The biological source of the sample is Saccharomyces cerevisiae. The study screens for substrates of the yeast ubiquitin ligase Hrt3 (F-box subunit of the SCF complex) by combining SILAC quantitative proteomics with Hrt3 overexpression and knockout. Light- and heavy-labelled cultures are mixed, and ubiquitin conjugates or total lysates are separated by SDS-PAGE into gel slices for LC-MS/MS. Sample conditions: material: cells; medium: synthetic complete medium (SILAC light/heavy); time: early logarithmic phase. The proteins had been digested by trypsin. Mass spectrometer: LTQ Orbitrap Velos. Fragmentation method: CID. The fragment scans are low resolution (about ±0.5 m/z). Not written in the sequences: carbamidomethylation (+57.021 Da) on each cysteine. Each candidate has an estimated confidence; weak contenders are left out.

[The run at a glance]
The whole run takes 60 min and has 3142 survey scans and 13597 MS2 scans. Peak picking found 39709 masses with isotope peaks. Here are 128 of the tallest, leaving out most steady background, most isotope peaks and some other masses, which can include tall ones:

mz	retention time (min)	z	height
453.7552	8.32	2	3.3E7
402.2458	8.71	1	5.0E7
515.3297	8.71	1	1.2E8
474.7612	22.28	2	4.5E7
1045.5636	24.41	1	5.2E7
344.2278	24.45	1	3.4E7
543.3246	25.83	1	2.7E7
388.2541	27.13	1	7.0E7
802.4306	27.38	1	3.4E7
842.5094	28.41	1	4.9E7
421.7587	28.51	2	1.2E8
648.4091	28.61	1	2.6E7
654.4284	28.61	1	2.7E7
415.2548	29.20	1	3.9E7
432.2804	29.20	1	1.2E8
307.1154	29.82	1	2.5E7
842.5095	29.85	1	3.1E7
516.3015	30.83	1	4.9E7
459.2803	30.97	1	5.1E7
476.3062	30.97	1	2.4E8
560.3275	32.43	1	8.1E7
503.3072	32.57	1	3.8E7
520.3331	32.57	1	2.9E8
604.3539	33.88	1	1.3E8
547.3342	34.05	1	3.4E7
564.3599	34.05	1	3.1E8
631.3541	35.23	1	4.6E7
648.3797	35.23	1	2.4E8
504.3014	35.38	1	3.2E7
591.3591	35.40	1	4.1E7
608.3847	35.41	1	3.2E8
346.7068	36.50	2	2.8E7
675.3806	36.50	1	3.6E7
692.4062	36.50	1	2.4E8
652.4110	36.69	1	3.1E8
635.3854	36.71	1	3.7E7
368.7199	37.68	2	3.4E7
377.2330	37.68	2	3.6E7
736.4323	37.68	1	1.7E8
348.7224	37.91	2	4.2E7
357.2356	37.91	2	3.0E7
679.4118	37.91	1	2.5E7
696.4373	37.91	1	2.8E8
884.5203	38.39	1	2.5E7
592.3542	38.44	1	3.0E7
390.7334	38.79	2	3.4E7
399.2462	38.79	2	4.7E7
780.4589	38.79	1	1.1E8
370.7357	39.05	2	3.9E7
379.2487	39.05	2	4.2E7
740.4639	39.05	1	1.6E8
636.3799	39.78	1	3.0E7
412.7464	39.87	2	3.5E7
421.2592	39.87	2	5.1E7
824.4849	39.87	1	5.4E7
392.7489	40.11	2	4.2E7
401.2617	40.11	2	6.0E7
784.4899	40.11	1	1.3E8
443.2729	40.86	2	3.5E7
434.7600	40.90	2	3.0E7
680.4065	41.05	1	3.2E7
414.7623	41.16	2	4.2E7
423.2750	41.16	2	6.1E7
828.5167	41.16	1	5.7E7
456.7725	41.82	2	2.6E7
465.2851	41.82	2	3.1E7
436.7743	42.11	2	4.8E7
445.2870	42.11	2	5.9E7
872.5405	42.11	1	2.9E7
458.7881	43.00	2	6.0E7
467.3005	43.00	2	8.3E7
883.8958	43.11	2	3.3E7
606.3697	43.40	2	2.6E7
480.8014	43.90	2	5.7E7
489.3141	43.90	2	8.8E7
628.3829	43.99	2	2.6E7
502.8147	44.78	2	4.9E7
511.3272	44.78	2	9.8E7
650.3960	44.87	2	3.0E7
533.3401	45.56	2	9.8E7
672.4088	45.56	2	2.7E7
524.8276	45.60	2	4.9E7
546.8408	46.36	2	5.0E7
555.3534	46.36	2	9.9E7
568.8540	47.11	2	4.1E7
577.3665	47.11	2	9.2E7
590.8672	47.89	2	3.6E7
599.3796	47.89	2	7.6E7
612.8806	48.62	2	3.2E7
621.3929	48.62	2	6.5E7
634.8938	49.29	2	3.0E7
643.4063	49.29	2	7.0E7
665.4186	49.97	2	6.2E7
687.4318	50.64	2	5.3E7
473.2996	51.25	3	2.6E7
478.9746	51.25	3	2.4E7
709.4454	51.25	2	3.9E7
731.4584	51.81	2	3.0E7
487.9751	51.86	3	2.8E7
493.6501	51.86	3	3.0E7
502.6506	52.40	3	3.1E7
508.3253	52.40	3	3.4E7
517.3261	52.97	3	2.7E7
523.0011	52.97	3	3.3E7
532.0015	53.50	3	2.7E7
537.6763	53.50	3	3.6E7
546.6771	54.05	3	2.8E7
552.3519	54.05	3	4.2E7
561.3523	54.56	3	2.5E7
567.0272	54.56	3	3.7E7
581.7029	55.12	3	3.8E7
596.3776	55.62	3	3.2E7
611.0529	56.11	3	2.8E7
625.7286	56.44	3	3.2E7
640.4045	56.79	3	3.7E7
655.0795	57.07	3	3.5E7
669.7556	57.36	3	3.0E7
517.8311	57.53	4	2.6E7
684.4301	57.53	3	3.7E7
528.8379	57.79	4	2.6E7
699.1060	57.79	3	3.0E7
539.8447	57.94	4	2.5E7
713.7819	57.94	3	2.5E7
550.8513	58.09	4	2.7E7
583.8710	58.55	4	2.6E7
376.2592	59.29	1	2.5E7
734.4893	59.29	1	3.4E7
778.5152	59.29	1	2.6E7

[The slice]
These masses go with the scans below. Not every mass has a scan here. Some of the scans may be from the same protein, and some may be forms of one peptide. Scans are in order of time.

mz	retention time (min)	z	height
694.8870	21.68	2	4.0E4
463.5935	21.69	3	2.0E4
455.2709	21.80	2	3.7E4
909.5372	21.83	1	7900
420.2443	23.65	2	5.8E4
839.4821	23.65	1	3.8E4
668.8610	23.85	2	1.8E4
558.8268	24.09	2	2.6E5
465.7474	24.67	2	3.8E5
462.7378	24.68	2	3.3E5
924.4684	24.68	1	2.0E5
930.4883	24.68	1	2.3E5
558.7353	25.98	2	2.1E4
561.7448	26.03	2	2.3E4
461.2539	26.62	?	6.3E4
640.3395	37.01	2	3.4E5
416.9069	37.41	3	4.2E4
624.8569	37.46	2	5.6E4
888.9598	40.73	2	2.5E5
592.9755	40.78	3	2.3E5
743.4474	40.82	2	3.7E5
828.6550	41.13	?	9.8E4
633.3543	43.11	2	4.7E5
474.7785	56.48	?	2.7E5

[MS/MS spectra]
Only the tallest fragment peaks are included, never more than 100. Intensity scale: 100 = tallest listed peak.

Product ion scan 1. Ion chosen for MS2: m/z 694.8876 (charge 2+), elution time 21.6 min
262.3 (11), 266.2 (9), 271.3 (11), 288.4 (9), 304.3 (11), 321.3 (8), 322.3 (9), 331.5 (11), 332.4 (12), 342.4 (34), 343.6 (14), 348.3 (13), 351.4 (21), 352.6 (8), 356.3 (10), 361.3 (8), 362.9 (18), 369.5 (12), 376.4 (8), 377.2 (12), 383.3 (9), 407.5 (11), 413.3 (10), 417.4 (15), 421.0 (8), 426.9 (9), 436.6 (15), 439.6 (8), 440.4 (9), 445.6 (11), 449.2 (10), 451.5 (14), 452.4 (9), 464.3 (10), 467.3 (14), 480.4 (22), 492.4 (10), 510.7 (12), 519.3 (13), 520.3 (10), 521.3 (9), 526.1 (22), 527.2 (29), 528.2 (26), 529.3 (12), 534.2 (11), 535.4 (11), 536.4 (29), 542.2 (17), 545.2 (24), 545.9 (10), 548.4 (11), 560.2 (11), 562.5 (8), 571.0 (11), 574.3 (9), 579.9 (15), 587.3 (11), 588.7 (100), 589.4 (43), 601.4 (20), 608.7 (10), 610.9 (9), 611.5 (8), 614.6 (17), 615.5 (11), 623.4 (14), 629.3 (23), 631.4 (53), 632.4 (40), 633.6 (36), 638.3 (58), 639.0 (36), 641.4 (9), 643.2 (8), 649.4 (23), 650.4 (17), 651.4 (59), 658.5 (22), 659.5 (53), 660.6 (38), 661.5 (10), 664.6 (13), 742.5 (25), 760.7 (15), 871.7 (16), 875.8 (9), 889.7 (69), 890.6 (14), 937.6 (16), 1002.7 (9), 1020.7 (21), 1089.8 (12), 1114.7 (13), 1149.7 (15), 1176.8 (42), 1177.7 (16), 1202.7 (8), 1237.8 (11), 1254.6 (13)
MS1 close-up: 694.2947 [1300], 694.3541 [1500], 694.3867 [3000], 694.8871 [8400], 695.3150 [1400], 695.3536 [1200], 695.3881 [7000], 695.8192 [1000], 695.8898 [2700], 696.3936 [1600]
Matches:
1. IVSSIEQK(+6)EESK(+6) (prob. 0.99)
Protein: Protein BMH1 (BMH1, P29311) (or a close relative)
Labelled peaks: y6 at 760.7, y7 at 889.7, y7++ at 445.6, y9 at 1089.8, y10 at 1176.8, y10++ at 588.7, y11++ at 638.3, b9 at 1020.7, b10 at 1149.7, y4-H2O at 480.4, b6-H2O at 611.5, y3 or b4-H2O at 369.5, y8 or b9-H2O at 1002.7, y7 iso1 at 890.6, y10 iso1 at 1177.7

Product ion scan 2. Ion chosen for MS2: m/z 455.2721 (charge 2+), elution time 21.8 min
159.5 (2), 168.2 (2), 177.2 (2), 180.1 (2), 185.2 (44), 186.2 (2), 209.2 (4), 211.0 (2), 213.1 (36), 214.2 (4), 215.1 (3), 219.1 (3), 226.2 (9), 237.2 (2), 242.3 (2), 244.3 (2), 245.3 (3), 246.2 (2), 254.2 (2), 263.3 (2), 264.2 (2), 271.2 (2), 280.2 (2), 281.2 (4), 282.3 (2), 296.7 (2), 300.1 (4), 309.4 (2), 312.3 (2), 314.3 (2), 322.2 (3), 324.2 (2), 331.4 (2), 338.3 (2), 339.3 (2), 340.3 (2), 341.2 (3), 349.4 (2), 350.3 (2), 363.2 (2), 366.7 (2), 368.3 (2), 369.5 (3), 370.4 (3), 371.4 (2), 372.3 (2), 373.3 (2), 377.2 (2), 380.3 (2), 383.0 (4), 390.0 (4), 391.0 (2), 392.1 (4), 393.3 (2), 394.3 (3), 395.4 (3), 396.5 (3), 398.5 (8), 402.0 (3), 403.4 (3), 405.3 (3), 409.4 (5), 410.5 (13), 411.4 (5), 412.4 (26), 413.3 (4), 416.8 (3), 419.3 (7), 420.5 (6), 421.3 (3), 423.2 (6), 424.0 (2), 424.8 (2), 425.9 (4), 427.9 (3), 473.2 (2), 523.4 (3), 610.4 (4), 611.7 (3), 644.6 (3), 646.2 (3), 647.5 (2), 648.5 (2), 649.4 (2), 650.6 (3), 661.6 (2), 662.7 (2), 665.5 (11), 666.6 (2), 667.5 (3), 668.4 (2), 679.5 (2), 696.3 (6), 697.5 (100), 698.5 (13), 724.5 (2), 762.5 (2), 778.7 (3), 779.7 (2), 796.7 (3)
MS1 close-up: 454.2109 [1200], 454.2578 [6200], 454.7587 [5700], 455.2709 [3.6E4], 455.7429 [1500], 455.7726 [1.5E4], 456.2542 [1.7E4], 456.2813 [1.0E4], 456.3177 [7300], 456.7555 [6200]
Against scan 1, the neutral mass is about 479.23 Da lighter. Shifted by that mass: scan 1's y6 to 281.2 (y2 here), y9 to 610.4 (y5 here), y10 to 697.5 (y6 here).
Matches:
1. IVSSIEQK(+6) (prob. 0.99)
Protein: Protein BMH1 (BMH1, P29311) (or a close relative)
Labelled peaks: y2 at 281.2, y4 at 523.4, y5 at 610.4, y6 at 697.5, b2 at 213.1, y2-NH3 at 264.2, a2 at 185.2, y6 iso1 at 698.5

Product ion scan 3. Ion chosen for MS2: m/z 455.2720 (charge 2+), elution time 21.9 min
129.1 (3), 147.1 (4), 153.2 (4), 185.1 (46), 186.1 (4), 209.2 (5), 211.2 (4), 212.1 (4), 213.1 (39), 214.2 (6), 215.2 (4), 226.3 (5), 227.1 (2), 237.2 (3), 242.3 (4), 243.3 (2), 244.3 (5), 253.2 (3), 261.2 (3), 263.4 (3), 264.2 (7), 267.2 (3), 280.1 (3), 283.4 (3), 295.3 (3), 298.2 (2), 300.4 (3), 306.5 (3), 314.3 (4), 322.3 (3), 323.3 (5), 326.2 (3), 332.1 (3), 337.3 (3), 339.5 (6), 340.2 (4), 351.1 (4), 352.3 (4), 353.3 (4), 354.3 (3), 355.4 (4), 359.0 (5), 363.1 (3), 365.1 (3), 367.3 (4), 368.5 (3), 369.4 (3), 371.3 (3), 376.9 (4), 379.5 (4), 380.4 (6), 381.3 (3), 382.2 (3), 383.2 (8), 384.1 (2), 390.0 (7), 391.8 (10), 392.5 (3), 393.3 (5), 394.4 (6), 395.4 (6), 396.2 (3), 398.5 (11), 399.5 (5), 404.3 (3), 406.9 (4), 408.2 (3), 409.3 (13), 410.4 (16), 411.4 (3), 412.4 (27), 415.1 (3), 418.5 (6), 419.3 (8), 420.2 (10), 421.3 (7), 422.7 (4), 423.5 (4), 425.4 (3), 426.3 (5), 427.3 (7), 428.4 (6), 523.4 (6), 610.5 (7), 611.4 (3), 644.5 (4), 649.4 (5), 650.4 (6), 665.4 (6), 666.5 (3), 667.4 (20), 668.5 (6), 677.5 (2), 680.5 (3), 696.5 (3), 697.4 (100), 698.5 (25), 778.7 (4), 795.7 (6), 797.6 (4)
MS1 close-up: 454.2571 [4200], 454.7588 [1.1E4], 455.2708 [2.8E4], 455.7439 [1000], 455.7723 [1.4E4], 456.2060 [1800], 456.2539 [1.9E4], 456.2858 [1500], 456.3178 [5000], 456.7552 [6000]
Same precursor as scan 2 and at about the same time. Recurring here: that scan's b2, y4, y5 and y6.
Matches:
1. IVSSIEQK(+6) (prob. 0.99)
Protein: Protein BMH1 (BMH1, P29311) (or a close relative)
Labelled peaks: y1 at 153.2, y3 at 410.4, y4 at 523.4, y5 at 610.5, y6 at 697.4, b2 at 213.1, a2 at 185.1, y3 iso1 at 411.4, y6 iso1 at 698.5

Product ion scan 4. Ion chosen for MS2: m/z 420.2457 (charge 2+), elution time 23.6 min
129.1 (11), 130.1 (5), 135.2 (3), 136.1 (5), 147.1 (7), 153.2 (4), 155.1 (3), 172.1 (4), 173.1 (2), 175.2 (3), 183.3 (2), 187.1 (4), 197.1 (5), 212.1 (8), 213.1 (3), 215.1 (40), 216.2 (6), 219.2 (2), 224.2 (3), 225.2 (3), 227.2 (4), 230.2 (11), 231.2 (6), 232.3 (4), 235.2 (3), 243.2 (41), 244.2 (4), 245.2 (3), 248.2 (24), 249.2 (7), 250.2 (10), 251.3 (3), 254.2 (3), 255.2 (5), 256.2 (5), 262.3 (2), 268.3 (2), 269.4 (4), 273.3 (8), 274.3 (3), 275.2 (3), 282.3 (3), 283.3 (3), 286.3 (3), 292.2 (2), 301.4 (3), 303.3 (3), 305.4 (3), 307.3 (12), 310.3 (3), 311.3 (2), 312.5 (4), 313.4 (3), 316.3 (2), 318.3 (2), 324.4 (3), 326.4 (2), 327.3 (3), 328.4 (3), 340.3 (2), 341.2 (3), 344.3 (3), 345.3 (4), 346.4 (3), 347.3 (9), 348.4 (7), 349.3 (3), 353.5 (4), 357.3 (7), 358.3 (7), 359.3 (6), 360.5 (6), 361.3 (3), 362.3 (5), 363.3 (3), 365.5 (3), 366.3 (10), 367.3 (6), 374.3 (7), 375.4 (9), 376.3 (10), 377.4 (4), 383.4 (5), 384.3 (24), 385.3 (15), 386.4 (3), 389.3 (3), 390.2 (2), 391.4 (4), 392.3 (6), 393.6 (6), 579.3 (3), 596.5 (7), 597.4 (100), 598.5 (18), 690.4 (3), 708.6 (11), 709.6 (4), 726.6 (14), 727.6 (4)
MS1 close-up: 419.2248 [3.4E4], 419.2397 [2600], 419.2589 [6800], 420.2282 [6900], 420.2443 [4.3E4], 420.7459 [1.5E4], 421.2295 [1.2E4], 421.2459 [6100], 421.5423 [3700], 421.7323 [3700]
Matches:
1. IETELTK(+6) (prob. 0.99)
Protein: Protein BMH1 (BMH1, P29311) (or a close relative)
Labelled peaks: y1 at 153.2, y2 at 254.2, y5 at 597.4, y6 at 726.6, b2 at 243.2, b3 at 344.3, b2-H2O at 225.2, a2 at 215.1, y5 iso1 at 598.5, y6 iso1 at 727.6

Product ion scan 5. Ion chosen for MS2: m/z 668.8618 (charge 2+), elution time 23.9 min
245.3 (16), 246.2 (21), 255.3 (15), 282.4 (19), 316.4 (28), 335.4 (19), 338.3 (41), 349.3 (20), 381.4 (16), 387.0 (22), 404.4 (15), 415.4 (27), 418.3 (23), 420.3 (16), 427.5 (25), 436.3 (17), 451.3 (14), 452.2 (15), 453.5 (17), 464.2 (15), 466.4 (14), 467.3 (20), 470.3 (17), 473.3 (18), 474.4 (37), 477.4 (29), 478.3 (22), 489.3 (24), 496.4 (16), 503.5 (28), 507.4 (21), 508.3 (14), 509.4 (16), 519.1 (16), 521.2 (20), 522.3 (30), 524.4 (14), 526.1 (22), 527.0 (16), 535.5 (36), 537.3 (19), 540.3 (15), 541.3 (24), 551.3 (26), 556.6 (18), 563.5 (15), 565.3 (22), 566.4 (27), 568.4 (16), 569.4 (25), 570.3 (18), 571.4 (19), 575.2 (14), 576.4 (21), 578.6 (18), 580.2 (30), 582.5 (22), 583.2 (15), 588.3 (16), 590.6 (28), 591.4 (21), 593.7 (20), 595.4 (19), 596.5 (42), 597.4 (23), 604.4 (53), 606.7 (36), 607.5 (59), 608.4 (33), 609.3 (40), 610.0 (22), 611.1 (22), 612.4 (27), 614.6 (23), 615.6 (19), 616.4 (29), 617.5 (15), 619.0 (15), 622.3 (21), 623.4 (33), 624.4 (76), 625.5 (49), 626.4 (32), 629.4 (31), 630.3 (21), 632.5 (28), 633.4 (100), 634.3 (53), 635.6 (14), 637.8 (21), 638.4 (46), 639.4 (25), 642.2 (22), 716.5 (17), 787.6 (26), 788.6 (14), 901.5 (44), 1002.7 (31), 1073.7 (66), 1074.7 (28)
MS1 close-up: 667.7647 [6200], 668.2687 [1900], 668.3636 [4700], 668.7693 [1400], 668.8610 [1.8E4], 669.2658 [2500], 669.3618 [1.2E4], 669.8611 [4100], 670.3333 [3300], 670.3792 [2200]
Matches:
1. EK(+6)ATNASLEAYK(+6) (prob. 0.99)
Protein: Protein BMH1 (BMH1, P29311)
Labelled peaks: y2 at 316.4, y5 at 629.4, y6 at 716.5, y7 at 787.6, y8 at 901.5, y9 at 1002.7, y10 at 1073.7, b3 at 335.4, b4 at 436.3, b2-H2O at 246.2, b4-H2O at 418.3, y11++ or b6-NH3 at 604.4, y7 iso1 at 788.6, y10 iso1 at 1074.7

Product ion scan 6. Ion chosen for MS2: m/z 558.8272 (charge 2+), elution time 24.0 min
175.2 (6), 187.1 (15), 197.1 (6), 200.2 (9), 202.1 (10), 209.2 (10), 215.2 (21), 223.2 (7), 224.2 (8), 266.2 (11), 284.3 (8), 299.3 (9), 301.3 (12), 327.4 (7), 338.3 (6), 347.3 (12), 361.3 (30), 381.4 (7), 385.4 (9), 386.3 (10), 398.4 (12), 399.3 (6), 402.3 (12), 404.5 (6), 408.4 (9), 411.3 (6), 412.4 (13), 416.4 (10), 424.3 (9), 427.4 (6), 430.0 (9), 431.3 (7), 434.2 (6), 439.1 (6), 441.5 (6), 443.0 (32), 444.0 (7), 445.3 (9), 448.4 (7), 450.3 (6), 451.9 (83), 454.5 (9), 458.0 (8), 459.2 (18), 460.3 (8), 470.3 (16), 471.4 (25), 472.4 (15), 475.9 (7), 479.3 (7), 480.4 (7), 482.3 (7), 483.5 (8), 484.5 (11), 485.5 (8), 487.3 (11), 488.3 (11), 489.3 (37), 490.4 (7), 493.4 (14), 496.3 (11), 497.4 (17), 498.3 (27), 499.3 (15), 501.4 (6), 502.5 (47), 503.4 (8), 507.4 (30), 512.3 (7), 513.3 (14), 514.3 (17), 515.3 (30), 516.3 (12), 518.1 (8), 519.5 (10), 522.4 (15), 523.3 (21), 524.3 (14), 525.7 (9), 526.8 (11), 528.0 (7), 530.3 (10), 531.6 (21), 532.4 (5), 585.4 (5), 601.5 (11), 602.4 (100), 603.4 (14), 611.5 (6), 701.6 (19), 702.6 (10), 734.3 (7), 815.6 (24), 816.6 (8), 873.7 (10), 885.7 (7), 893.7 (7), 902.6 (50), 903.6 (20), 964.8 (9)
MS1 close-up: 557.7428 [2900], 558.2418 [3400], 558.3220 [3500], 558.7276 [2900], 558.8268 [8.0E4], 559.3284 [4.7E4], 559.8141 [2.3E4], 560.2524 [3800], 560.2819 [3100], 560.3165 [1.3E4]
Matches:
1. LTSNVLQHAK(+6) (prob. 0.99)
Protein: D-3-phosphoglycerate dehydrogenase 1 (SER3, P40054)
Labelled peaks: y2 at 224.2, y3 at 361.3, y4 at 489.3, y5 at 602.4, y6 at 701.6, y7 at 815.6, y7++ at 408.4, y8 at 902.6, y8++ at 451.9, y9++ at 502.5, b2 at 215.2, b4 at 416.4, b5 at 515.3, b8 at 893.7, y4-H2O at 471.4, y5-NH3 at 585.4, y8-H2O++ at 443.0, b2-H2O at 197.1, b3-H2O at 284.3, b4-H2O at 398.4, b5-H2O at 497.4, b5-NH3 at 498.3, b6-NH3 at 611.5, a2 at 187.1, y4 iso1 at 490.4, b5 iso1 at 516.3, y5 iso1 at 603.4, y6 iso1 at 702.6, y7 iso1 at 816.6, y8 iso1 at 903.6

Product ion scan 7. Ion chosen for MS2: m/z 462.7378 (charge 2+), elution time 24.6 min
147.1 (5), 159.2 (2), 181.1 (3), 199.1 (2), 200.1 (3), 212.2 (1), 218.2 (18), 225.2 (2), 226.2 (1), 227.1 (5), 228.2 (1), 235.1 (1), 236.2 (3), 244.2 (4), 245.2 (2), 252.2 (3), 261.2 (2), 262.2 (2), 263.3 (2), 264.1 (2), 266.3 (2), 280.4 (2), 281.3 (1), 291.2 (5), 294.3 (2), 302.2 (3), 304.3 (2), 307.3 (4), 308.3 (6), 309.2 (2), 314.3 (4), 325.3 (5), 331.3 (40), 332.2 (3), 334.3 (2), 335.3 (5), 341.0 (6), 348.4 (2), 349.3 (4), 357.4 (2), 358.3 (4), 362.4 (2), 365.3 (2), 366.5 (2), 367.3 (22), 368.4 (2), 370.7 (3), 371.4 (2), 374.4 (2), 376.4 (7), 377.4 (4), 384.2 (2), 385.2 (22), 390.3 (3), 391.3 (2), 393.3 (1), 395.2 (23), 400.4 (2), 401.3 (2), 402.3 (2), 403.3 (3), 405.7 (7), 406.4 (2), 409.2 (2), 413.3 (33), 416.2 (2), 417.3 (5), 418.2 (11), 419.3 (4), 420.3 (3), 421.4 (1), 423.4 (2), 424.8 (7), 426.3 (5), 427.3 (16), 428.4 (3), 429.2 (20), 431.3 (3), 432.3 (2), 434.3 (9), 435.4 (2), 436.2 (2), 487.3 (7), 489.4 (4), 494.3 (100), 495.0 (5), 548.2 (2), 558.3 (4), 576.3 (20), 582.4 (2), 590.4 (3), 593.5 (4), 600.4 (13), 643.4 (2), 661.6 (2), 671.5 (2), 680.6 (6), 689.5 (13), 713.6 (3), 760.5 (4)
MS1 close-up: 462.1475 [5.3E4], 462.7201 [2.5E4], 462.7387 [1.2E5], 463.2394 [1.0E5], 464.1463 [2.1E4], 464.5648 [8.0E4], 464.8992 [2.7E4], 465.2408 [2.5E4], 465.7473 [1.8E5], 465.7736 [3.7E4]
Matches:
1. EDSVYLAK (prob. 0.99)
Protein: Protein BMH1 (BMH1, P29311) (or a close relative)
Labelled peaks: y1 at 147.1, y2 at 218.2, y3 at 331.3, y4 at 494.3, b4 at 431.3, y2-H2O at 200.1, b2-H2O at 227.1, b4-H2O at 413.3, b5-H2O at 576.3, b6-H2O at 689.5

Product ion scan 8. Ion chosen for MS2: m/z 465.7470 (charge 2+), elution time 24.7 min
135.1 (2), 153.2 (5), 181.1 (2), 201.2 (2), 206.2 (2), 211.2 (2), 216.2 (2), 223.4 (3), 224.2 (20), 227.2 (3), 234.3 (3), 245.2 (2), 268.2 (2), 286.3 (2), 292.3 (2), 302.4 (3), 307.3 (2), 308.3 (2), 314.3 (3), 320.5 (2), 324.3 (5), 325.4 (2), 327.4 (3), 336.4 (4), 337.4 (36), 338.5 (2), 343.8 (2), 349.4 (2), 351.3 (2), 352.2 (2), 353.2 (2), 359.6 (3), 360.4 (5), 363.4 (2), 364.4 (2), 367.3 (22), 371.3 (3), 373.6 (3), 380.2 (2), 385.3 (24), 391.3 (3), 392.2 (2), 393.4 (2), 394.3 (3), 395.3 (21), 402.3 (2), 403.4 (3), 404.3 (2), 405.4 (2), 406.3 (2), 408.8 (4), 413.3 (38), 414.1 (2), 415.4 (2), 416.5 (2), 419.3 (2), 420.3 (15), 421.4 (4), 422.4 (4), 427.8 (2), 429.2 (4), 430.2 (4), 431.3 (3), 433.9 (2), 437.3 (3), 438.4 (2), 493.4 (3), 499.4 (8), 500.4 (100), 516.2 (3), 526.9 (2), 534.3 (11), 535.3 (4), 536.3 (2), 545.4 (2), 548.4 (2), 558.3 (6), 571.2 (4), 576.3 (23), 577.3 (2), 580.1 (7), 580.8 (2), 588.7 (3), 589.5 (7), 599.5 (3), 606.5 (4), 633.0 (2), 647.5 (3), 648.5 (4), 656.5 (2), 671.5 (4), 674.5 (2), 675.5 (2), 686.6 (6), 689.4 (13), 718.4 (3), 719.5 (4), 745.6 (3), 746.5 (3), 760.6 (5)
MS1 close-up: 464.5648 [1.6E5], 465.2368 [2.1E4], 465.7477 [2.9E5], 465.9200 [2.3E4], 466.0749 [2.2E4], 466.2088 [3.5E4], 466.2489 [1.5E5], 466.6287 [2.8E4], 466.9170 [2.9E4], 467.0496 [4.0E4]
Relative to scan 7, the neutral mass is about 6.02 Da heavier. Shifted by that mass: that scan's y1 to 153.2, y2 to 224.2, y3 to 337.4, y4 to 500.4.
Matches:
1. EDSVYLAK(+6) (prob. 0.99)
Protein: Protein BMH1 (BMH1, P29311) (or a close relative)
Labelled peaks: y1 at 153.2, y2 at 224.2, y3 at 337.4, y4 at 500.4, y5 at 599.5, y6 at 686.6, b2 at 245.2, b4-H2O at 413.3, b5-H2O at 576.3, b6-H2O at 689.4, b4-H2O iso1 at 414.1, b5-H2O iso1 at 577.3

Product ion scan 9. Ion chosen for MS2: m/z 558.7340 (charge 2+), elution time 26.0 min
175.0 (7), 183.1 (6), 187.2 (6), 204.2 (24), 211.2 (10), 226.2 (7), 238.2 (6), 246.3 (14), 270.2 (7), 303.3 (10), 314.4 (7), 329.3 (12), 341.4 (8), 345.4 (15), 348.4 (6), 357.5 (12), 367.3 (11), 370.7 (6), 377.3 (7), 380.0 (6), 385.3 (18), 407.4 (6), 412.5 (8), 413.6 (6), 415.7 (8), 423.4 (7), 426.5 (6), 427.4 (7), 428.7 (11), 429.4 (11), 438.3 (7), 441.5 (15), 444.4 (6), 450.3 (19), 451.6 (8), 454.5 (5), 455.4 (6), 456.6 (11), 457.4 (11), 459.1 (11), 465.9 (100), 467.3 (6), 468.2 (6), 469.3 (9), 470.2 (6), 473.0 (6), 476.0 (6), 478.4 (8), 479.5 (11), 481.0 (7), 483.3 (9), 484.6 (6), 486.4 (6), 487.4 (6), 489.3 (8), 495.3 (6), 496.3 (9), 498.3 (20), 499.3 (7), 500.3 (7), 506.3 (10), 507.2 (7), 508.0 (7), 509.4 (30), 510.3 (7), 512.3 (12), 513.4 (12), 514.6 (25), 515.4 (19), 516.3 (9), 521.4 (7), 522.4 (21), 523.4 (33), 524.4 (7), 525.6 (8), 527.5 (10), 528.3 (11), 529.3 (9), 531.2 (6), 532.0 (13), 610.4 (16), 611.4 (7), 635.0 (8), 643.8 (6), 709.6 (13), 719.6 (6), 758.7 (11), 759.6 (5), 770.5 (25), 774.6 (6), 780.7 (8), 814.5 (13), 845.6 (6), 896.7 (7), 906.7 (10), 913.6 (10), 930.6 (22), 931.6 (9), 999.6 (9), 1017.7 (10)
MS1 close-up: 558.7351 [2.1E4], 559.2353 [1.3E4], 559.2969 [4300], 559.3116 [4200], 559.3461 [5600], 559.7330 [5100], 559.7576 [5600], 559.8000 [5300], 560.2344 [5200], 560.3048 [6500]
Matches:
1. VSCCCFVGK (prob. 0.99)
Protein: Uncharacterized protein YBR053C (YBR053C, P38235)
Labelled peaks: y2 at 204.2, y3 at 303.3, y4 at 450.3, y5 at 610.4, y6 at 770.5, y7 at 930.6, y7++ at 465.9, y8 at 1017.7, y8++ at 509.4, b6 at 814.5, b7 at 913.6, b3-H2O at 329.3, b4-H2O at 489.3, y5 iso1 at 611.4, y7 iso1 at 931.6

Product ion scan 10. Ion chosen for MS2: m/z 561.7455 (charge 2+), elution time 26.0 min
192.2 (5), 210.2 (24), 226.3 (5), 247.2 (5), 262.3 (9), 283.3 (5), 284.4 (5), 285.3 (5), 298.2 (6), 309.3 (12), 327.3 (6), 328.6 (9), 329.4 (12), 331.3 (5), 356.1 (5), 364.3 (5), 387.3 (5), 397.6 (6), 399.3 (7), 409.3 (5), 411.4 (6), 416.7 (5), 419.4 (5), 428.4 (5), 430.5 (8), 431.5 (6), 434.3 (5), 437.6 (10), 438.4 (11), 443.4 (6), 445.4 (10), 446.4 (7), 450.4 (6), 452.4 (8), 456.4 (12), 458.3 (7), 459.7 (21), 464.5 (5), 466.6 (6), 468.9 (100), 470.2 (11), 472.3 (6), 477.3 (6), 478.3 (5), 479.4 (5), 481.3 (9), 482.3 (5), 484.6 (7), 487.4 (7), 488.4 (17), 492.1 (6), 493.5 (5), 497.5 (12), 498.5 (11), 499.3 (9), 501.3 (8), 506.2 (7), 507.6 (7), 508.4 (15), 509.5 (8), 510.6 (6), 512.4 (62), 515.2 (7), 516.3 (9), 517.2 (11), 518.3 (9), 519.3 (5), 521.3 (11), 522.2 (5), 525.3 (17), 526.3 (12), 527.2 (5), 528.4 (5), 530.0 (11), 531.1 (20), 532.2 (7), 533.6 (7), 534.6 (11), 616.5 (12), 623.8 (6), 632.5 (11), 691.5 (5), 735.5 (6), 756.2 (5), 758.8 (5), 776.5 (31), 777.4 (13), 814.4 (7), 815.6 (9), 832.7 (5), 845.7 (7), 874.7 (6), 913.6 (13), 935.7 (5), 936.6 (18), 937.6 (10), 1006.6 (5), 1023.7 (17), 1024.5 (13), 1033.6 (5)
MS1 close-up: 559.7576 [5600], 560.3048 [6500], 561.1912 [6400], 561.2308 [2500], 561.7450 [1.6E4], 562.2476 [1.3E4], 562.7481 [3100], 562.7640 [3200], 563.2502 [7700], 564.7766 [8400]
Compared with scan 9, the neutral mass is about 6.02 Da heavier. Recurring here: scan 9's b6 and b7. Shifted by that mass: that scan's y2 to 210.2, y3 to 309.3, y4 to 456.4, y5 to 616.5, y6 to 776.5.
Matches:
1. VSCCCFVGK(+6) (prob. 0.99)
Protein: Uncharacterized protein YBR053C (YBR053C, P38235)
Labelled peaks: y2 at 210.2, y3 at 309.3, y4 at 456.4, y5 at 616.5, y6 at 776.5, y7 at 936.6, y7++ at 468.9, y8 at 1023.7, y8++ at 512.4, b6 at 814.4, b7 at 913.6, b3-H2O at 329.4, y6 iso1 at 777.4, y7 iso1 at 937.6, y8 iso1 at 1024.5

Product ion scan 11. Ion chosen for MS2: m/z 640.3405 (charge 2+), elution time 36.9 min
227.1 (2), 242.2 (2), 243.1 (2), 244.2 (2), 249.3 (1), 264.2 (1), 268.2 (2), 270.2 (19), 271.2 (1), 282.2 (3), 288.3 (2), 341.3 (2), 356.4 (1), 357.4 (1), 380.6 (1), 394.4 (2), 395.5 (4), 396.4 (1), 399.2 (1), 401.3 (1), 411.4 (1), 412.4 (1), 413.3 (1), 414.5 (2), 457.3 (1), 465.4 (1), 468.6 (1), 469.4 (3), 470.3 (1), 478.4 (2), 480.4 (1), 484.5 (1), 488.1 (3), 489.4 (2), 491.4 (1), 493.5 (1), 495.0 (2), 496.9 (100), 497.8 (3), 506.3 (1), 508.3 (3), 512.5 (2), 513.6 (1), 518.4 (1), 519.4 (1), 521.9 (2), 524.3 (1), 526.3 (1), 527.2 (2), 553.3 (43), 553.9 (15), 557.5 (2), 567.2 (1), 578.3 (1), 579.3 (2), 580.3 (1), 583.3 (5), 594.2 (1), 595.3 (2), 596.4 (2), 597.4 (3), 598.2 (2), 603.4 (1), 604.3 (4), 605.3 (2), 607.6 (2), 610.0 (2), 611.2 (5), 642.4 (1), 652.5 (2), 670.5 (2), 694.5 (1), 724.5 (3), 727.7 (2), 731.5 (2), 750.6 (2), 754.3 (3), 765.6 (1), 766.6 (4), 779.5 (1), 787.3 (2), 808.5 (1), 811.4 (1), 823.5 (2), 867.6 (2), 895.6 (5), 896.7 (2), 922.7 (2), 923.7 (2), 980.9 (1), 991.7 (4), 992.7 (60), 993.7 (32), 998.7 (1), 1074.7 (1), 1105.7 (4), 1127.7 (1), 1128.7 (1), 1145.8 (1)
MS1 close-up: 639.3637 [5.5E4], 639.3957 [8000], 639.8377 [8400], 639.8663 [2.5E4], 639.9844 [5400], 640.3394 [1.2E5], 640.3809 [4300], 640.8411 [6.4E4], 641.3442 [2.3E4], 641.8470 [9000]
Matches:
1. SSLPEEELIEK(+6) (prob. 0.99)
Protein: D-3-phosphoglycerate dehydrogenase 1 (SER3, P40054)
Labelled peaks: y2 at 282.2, y3 at 395.5, y4 at 508.3, y6 at 766.6, y7 at 895.6, y8 at 992.7, y8++ at 496.9, y9 at 1105.7, y9++ at 553.3, b3 at 288.3, b3-H2O at 270.2, b7-H2O at 754.3, b8-H2O at 867.6, y3 iso1 at 396.4, y7 iso1 at 896.7, y8 iso1 at 993.7

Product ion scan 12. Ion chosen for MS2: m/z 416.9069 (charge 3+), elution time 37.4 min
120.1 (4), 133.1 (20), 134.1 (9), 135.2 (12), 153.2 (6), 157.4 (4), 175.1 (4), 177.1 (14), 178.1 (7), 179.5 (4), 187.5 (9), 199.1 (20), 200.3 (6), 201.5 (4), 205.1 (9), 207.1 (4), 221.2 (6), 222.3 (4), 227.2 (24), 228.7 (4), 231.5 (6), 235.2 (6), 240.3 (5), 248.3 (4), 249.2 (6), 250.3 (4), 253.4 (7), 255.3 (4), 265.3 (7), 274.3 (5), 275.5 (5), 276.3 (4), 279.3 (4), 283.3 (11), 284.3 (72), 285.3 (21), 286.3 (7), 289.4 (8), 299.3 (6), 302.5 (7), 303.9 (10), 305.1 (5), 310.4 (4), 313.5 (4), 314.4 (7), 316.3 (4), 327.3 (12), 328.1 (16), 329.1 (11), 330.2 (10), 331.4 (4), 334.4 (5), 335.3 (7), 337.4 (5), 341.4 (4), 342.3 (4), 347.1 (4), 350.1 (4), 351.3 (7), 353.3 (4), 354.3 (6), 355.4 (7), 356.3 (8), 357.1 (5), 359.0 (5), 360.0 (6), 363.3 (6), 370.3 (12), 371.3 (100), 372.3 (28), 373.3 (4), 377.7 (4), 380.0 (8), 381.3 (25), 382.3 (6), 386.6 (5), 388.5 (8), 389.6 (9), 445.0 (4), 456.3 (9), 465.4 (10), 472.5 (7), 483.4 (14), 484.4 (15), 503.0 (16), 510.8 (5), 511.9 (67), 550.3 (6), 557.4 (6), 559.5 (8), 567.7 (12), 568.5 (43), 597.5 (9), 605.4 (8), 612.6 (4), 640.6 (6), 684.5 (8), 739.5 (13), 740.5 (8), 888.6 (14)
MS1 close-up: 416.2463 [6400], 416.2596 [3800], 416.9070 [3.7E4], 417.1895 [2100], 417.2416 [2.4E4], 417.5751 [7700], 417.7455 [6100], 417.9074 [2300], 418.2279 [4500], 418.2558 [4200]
Matches:
1. ILK(+6)PFSTGDMK(+6) (prob. 0.99)
Protein: D-3-phosphoglycerate dehydrogenase 1 (SER3, P40054)
Labelled peaks: y1 at 153.2, y2 at 284.3, y4 at 456.3, y5 at 557.4, y8 at 888.6, y9++ at 511.9, y10++ at 568.5, b2 at 227.2, b5 at 605.4, b9++ at 483.4, y1-H2O at 135.2, y3-H2O at 381.3, y9-H2O++ at 503.0, y10-H2O++ at 559.5, a2 at 199.1, imm F at 120.1

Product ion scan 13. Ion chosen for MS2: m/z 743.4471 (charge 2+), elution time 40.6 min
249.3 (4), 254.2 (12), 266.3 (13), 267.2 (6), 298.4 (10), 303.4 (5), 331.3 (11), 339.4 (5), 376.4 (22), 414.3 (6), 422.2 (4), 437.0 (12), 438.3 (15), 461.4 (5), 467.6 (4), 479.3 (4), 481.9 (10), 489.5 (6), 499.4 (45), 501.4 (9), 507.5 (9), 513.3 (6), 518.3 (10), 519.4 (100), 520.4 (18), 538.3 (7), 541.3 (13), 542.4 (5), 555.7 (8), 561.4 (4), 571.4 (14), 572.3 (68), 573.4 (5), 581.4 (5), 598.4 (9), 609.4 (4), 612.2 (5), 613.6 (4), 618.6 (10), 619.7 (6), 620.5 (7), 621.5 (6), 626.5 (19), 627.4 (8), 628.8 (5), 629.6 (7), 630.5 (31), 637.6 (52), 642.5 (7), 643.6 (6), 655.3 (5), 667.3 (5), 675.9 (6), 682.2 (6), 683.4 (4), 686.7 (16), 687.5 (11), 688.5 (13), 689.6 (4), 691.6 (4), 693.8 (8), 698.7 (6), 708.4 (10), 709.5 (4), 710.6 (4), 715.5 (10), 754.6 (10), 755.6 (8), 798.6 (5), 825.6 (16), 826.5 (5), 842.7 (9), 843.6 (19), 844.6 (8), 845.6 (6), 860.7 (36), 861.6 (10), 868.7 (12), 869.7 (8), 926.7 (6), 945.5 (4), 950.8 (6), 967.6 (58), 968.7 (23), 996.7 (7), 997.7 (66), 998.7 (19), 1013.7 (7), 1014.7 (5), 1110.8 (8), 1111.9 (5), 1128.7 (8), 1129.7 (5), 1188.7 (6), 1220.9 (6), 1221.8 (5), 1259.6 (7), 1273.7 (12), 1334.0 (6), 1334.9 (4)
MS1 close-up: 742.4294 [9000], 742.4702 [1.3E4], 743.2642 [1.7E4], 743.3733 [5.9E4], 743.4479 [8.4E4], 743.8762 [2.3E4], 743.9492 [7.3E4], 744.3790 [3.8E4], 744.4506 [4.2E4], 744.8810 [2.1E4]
Matches:
1. VLYIHQNVPGVLK(+6) (prob. 0.99)
Protein: D-3-phosphoglycerate dehydrogenase 1 (SER3, P40054)
Labelled peaks: y2 at 266.3, y5 at 519.4, y6 at 618.6, y8 at 860.7, y9 at 997.7, y9++ at 499.4, y10 at 1110.8, y11++ at 637.6, b3 at 376.4, b4 at 489.5, b5 at 626.5, b6 at 754.6, b7 at 868.7, b8 at 967.6, b11 at 1220.9, b12 at 1334.0, y2-NH3 at 249.3, y5-H2O at 501.4, y7-NH3 at 715.5, y8-NH3 at 843.6, a4 at 461.4, a5 at 598.4, y5 iso1 at 520.4, b5 iso1 at 627.4, y8-NH3 iso1 at 844.6, y8 iso1 at 861.6, b7 iso1 at 869.7, b8 iso1 at 968.7, y9 iso1 at 998.7, y10 iso1 at 1111.9, b11 iso1 at 1221.8, b12 iso1 at 1334.9

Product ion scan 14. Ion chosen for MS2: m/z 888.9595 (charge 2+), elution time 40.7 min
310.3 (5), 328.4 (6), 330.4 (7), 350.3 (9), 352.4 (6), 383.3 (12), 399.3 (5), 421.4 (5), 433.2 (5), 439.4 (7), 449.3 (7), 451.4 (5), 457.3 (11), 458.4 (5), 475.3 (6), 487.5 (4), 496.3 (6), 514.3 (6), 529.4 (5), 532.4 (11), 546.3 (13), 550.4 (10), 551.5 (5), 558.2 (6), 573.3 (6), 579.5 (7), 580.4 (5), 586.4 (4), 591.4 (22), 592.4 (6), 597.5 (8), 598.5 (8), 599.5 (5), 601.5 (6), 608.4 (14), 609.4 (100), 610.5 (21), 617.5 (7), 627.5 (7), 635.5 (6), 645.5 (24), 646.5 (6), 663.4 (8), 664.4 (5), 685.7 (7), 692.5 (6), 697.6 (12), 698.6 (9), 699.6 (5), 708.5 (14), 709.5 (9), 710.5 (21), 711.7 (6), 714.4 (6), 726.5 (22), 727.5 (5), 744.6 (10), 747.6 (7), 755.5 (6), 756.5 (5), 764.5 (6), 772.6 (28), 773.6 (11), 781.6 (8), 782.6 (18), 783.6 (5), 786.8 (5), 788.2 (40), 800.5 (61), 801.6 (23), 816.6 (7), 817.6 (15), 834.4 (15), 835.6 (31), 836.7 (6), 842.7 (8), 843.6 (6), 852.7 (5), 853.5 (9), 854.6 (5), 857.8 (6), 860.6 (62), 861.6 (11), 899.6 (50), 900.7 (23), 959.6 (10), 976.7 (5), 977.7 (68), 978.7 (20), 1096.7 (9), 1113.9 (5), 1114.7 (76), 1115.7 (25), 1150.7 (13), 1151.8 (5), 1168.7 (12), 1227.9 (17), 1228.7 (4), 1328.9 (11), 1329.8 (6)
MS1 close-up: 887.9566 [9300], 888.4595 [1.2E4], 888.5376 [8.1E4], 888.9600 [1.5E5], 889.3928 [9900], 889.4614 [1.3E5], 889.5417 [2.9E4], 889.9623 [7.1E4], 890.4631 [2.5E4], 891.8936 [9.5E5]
Matches:
1. SDFVTLHVPATPETEK(+6) (prob. 0.99)
Protein: D-3-phosphoglycerate dehydrogenase 1 (SER3, P40054) (or a close relative)
Labelled peaks: y3 at 383.3, y5 at 609.4, y6 at 710.5, y7 at 781.6, y9 at 977.7, y10 at 1114.7, y11 at 1227.9, y12 at 1328.9, y14++ at 788.2, b3 at 350.3, b4 at 449.3, b5 at 550.4, b6 at 663.4, b7 at 800.5, b8 at 899.6, b11 at 1168.7, y5-H2O at 591.4, y6-H2O at 692.5, y7-NH3 at 764.5, y9-H2O at 959.6, y10-H2O at 1096.7, b5-H2O at 532.4, b6-H2O at 645.5, b7-H2O at 782.6, b11-H2O at 1150.7, a4 at 421.4, a6 at 635.5, a7 at 772.6, y5 iso1 at 610.5, b6 iso1 at 664.4, b7-H2O iso1 at 783.6, b7 iso1 at 801.6, b8 iso1 at 900.7, y9 iso1 at 978.7, y10 iso1 at 1115.7, b11-H2O iso1 at 1151.8, y11 iso1 at 1228.7, y12 iso1 at 1329.8

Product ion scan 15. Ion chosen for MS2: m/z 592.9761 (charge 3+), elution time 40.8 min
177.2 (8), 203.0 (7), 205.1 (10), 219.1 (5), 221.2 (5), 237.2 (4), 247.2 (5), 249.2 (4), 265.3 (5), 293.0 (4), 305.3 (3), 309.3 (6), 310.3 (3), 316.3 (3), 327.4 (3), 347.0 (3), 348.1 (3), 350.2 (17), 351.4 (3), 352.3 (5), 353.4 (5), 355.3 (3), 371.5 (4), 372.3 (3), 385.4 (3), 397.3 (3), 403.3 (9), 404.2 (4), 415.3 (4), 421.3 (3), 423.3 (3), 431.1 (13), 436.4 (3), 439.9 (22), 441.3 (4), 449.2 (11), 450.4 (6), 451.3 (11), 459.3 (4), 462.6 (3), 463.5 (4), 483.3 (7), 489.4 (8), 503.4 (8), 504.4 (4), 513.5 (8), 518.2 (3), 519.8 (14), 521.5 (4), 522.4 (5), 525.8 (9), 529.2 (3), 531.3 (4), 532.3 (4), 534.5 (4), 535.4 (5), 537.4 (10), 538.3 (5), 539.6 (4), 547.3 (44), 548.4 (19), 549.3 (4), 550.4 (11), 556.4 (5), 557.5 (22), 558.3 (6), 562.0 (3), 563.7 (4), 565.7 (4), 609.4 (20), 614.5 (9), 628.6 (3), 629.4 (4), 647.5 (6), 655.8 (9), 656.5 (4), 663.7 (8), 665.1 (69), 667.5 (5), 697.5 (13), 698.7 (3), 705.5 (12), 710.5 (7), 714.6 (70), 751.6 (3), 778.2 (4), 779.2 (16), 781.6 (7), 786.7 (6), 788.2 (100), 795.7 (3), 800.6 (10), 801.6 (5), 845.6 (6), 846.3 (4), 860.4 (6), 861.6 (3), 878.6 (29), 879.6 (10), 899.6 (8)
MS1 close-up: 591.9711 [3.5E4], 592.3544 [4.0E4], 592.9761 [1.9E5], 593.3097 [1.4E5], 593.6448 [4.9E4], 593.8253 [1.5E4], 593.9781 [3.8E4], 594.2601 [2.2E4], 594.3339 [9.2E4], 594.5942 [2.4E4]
Same neutral mass as scan 14, in a different charge state and at about the same time. The peaks in common include scan 14's b4, b5, b7, b8, y5, y6, y7 and y14++.
Matches:
1. SDFVTLHVPATPETEK(+6) (prob. 0.99)
Protein: D-3-phosphoglycerate dehydrogenase 1 (SER3, P40054) (or a close relative)
Labelled peaks: y5 at 609.4, y6 at 710.5, y7 at 781.6, y8 at 878.6, y8++ at 439.9, y9++ at 489.4, y11++ at 614.5, y12++ at 665.1, y13++ at 714.6, y14++ at 788.2, b3 at 350.2, b4 at 449.2, b5 at 550.4, b7 at 800.6, b8 at 899.6, y13-H2O++ at 705.5, y14-H2O++ at 779.2, b3 iso1 at 351.4, b7 iso1 at 801.6, y8 iso1 at 879.6

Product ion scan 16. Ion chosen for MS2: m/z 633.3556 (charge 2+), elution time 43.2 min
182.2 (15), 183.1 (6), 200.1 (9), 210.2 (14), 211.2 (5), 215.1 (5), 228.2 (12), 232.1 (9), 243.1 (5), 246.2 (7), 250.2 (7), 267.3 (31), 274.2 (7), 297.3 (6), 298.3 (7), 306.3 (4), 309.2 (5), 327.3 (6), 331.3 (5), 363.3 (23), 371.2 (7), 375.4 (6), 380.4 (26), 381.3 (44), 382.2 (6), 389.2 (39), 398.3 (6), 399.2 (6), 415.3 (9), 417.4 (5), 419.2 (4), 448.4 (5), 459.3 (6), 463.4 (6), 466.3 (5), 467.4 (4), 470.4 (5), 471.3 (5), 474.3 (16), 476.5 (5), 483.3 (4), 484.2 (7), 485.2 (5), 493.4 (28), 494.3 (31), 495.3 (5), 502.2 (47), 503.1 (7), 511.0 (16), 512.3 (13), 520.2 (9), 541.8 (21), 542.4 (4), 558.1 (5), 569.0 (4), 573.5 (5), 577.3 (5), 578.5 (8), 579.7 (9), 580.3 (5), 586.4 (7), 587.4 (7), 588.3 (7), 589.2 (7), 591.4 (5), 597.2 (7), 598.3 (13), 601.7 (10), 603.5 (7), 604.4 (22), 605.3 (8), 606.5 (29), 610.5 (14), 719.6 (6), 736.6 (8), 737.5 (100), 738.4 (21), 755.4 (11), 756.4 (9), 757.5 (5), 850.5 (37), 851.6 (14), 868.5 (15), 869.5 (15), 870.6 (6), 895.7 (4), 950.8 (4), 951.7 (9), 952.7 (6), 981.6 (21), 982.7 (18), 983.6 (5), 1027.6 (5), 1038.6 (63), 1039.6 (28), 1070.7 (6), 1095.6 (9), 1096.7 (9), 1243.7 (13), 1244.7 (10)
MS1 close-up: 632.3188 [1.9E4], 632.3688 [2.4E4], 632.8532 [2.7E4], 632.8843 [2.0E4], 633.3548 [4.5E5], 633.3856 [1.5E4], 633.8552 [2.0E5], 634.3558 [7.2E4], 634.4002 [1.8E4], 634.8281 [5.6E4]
Matches:
1. QVSTLDELLNK(+6) (prob. 0.99)
Protein: D-3-phosphoglycerate dehydrogenase 1 (SER3, P40054) (or a close relative)
Labelled peaks: y2 at 267.3, y3 at 380.4, y4 at 493.4, y6 at 737.5, y7 at 850.5, y8 at 951.7, y9 at 1038.6, b2 at 228.2, y2-NH3 at 250.2, y3-NH3 at 363.3, y5-H2O at 604.4, y9-H2O++ at 511.0, b2-H2O at 210.2, b3-H2O at 297.3, b3-NH3 at 298.3, b4-H2O at 398.3, b5-NH3 at 512.3, b7-H2O at 755.4, b8-H2O at 868.5, b8-NH3 at 869.5, b9-H2O at 981.6, b10-H2O at 1095.6, a2 at 200.1, y6 iso1 at 738.4, y7 iso1 at 851.6, b8-NH3 iso1 at 870.6, y8 iso1 at 952.7, y9 iso1 at 1039.6

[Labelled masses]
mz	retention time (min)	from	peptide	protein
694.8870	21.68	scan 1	IVSSIEQK(+6)EESK(+6)	BMH1 (or a close relative)
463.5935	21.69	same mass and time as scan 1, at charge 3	IVSSIEQK(+6)EESK(+6)	BMH1 (or a close relative)
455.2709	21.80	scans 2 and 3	IVSSIEQK(+6)	BMH1 (or a close relative)
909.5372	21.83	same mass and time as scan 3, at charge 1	IVSSIEQK(+6)	BMH1 (or a close relative)
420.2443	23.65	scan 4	IETELTK(+6)	BMH1 (or a close relative)
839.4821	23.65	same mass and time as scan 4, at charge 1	IETELTK(+6)	BMH1 (or a close relative)
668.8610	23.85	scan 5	EK(+6)ATNASLEAYK(+6)	BMH1
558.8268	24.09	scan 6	LTSNVLQHAK(+6)	SER3
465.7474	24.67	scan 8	EDSVYLAK(+6)	BMH1 (or a close relative)
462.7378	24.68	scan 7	EDSVYLAK	BMH1 (or a close relative)
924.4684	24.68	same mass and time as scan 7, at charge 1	EDSVYLAK	BMH1 (or a close relative)
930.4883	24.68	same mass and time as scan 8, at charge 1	EDSVYLAK(+6)	BMH1 (or a close relative)
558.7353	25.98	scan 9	VSCCCFVGK	YBR053C
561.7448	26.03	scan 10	VSCCCFVGK(+6)	YBR053C
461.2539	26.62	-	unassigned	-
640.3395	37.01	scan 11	SSLPEEELIEK(+6)	SER3
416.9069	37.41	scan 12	ILK(+6)PFSTGDMK(+6)	SER3
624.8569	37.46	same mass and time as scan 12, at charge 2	ILK(+6)PFSTGDMK(+6)	SER3
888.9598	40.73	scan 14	SDFVTLHVPATPETEK(+6)	SER3 (or a close relative)
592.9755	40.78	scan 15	SDFVTLHVPATPETEK(+6)	SER3 (or a close relative)
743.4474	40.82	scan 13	VLYIHQNVPGVLK(+6)	SER3
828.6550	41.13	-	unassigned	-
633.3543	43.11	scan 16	QVSTLDELLNK(+6)	SER3 (or a close relative)
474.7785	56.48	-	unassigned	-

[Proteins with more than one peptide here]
- Scans 1, 2, 3, 4, 5, 7 and 8: 5 peptides of Protein BMH1 (BMH1, P29311). These scans cover residues 6-13, 63-74, 91-97 and 144-155 of its 267 residues. 4 of the peptides could also come from a close relative.
- Scans 6, 11, 12, 13, 14, 15 and 16: 6 peptides of D-3-phosphoglycerate dehydrogenase 1 (SER3, P40054). These scans cover residues 50-60, 87-97, 112-121, 240-266 and 400-412 of its 469 residues. 2 of the peptides could also come from a close relative.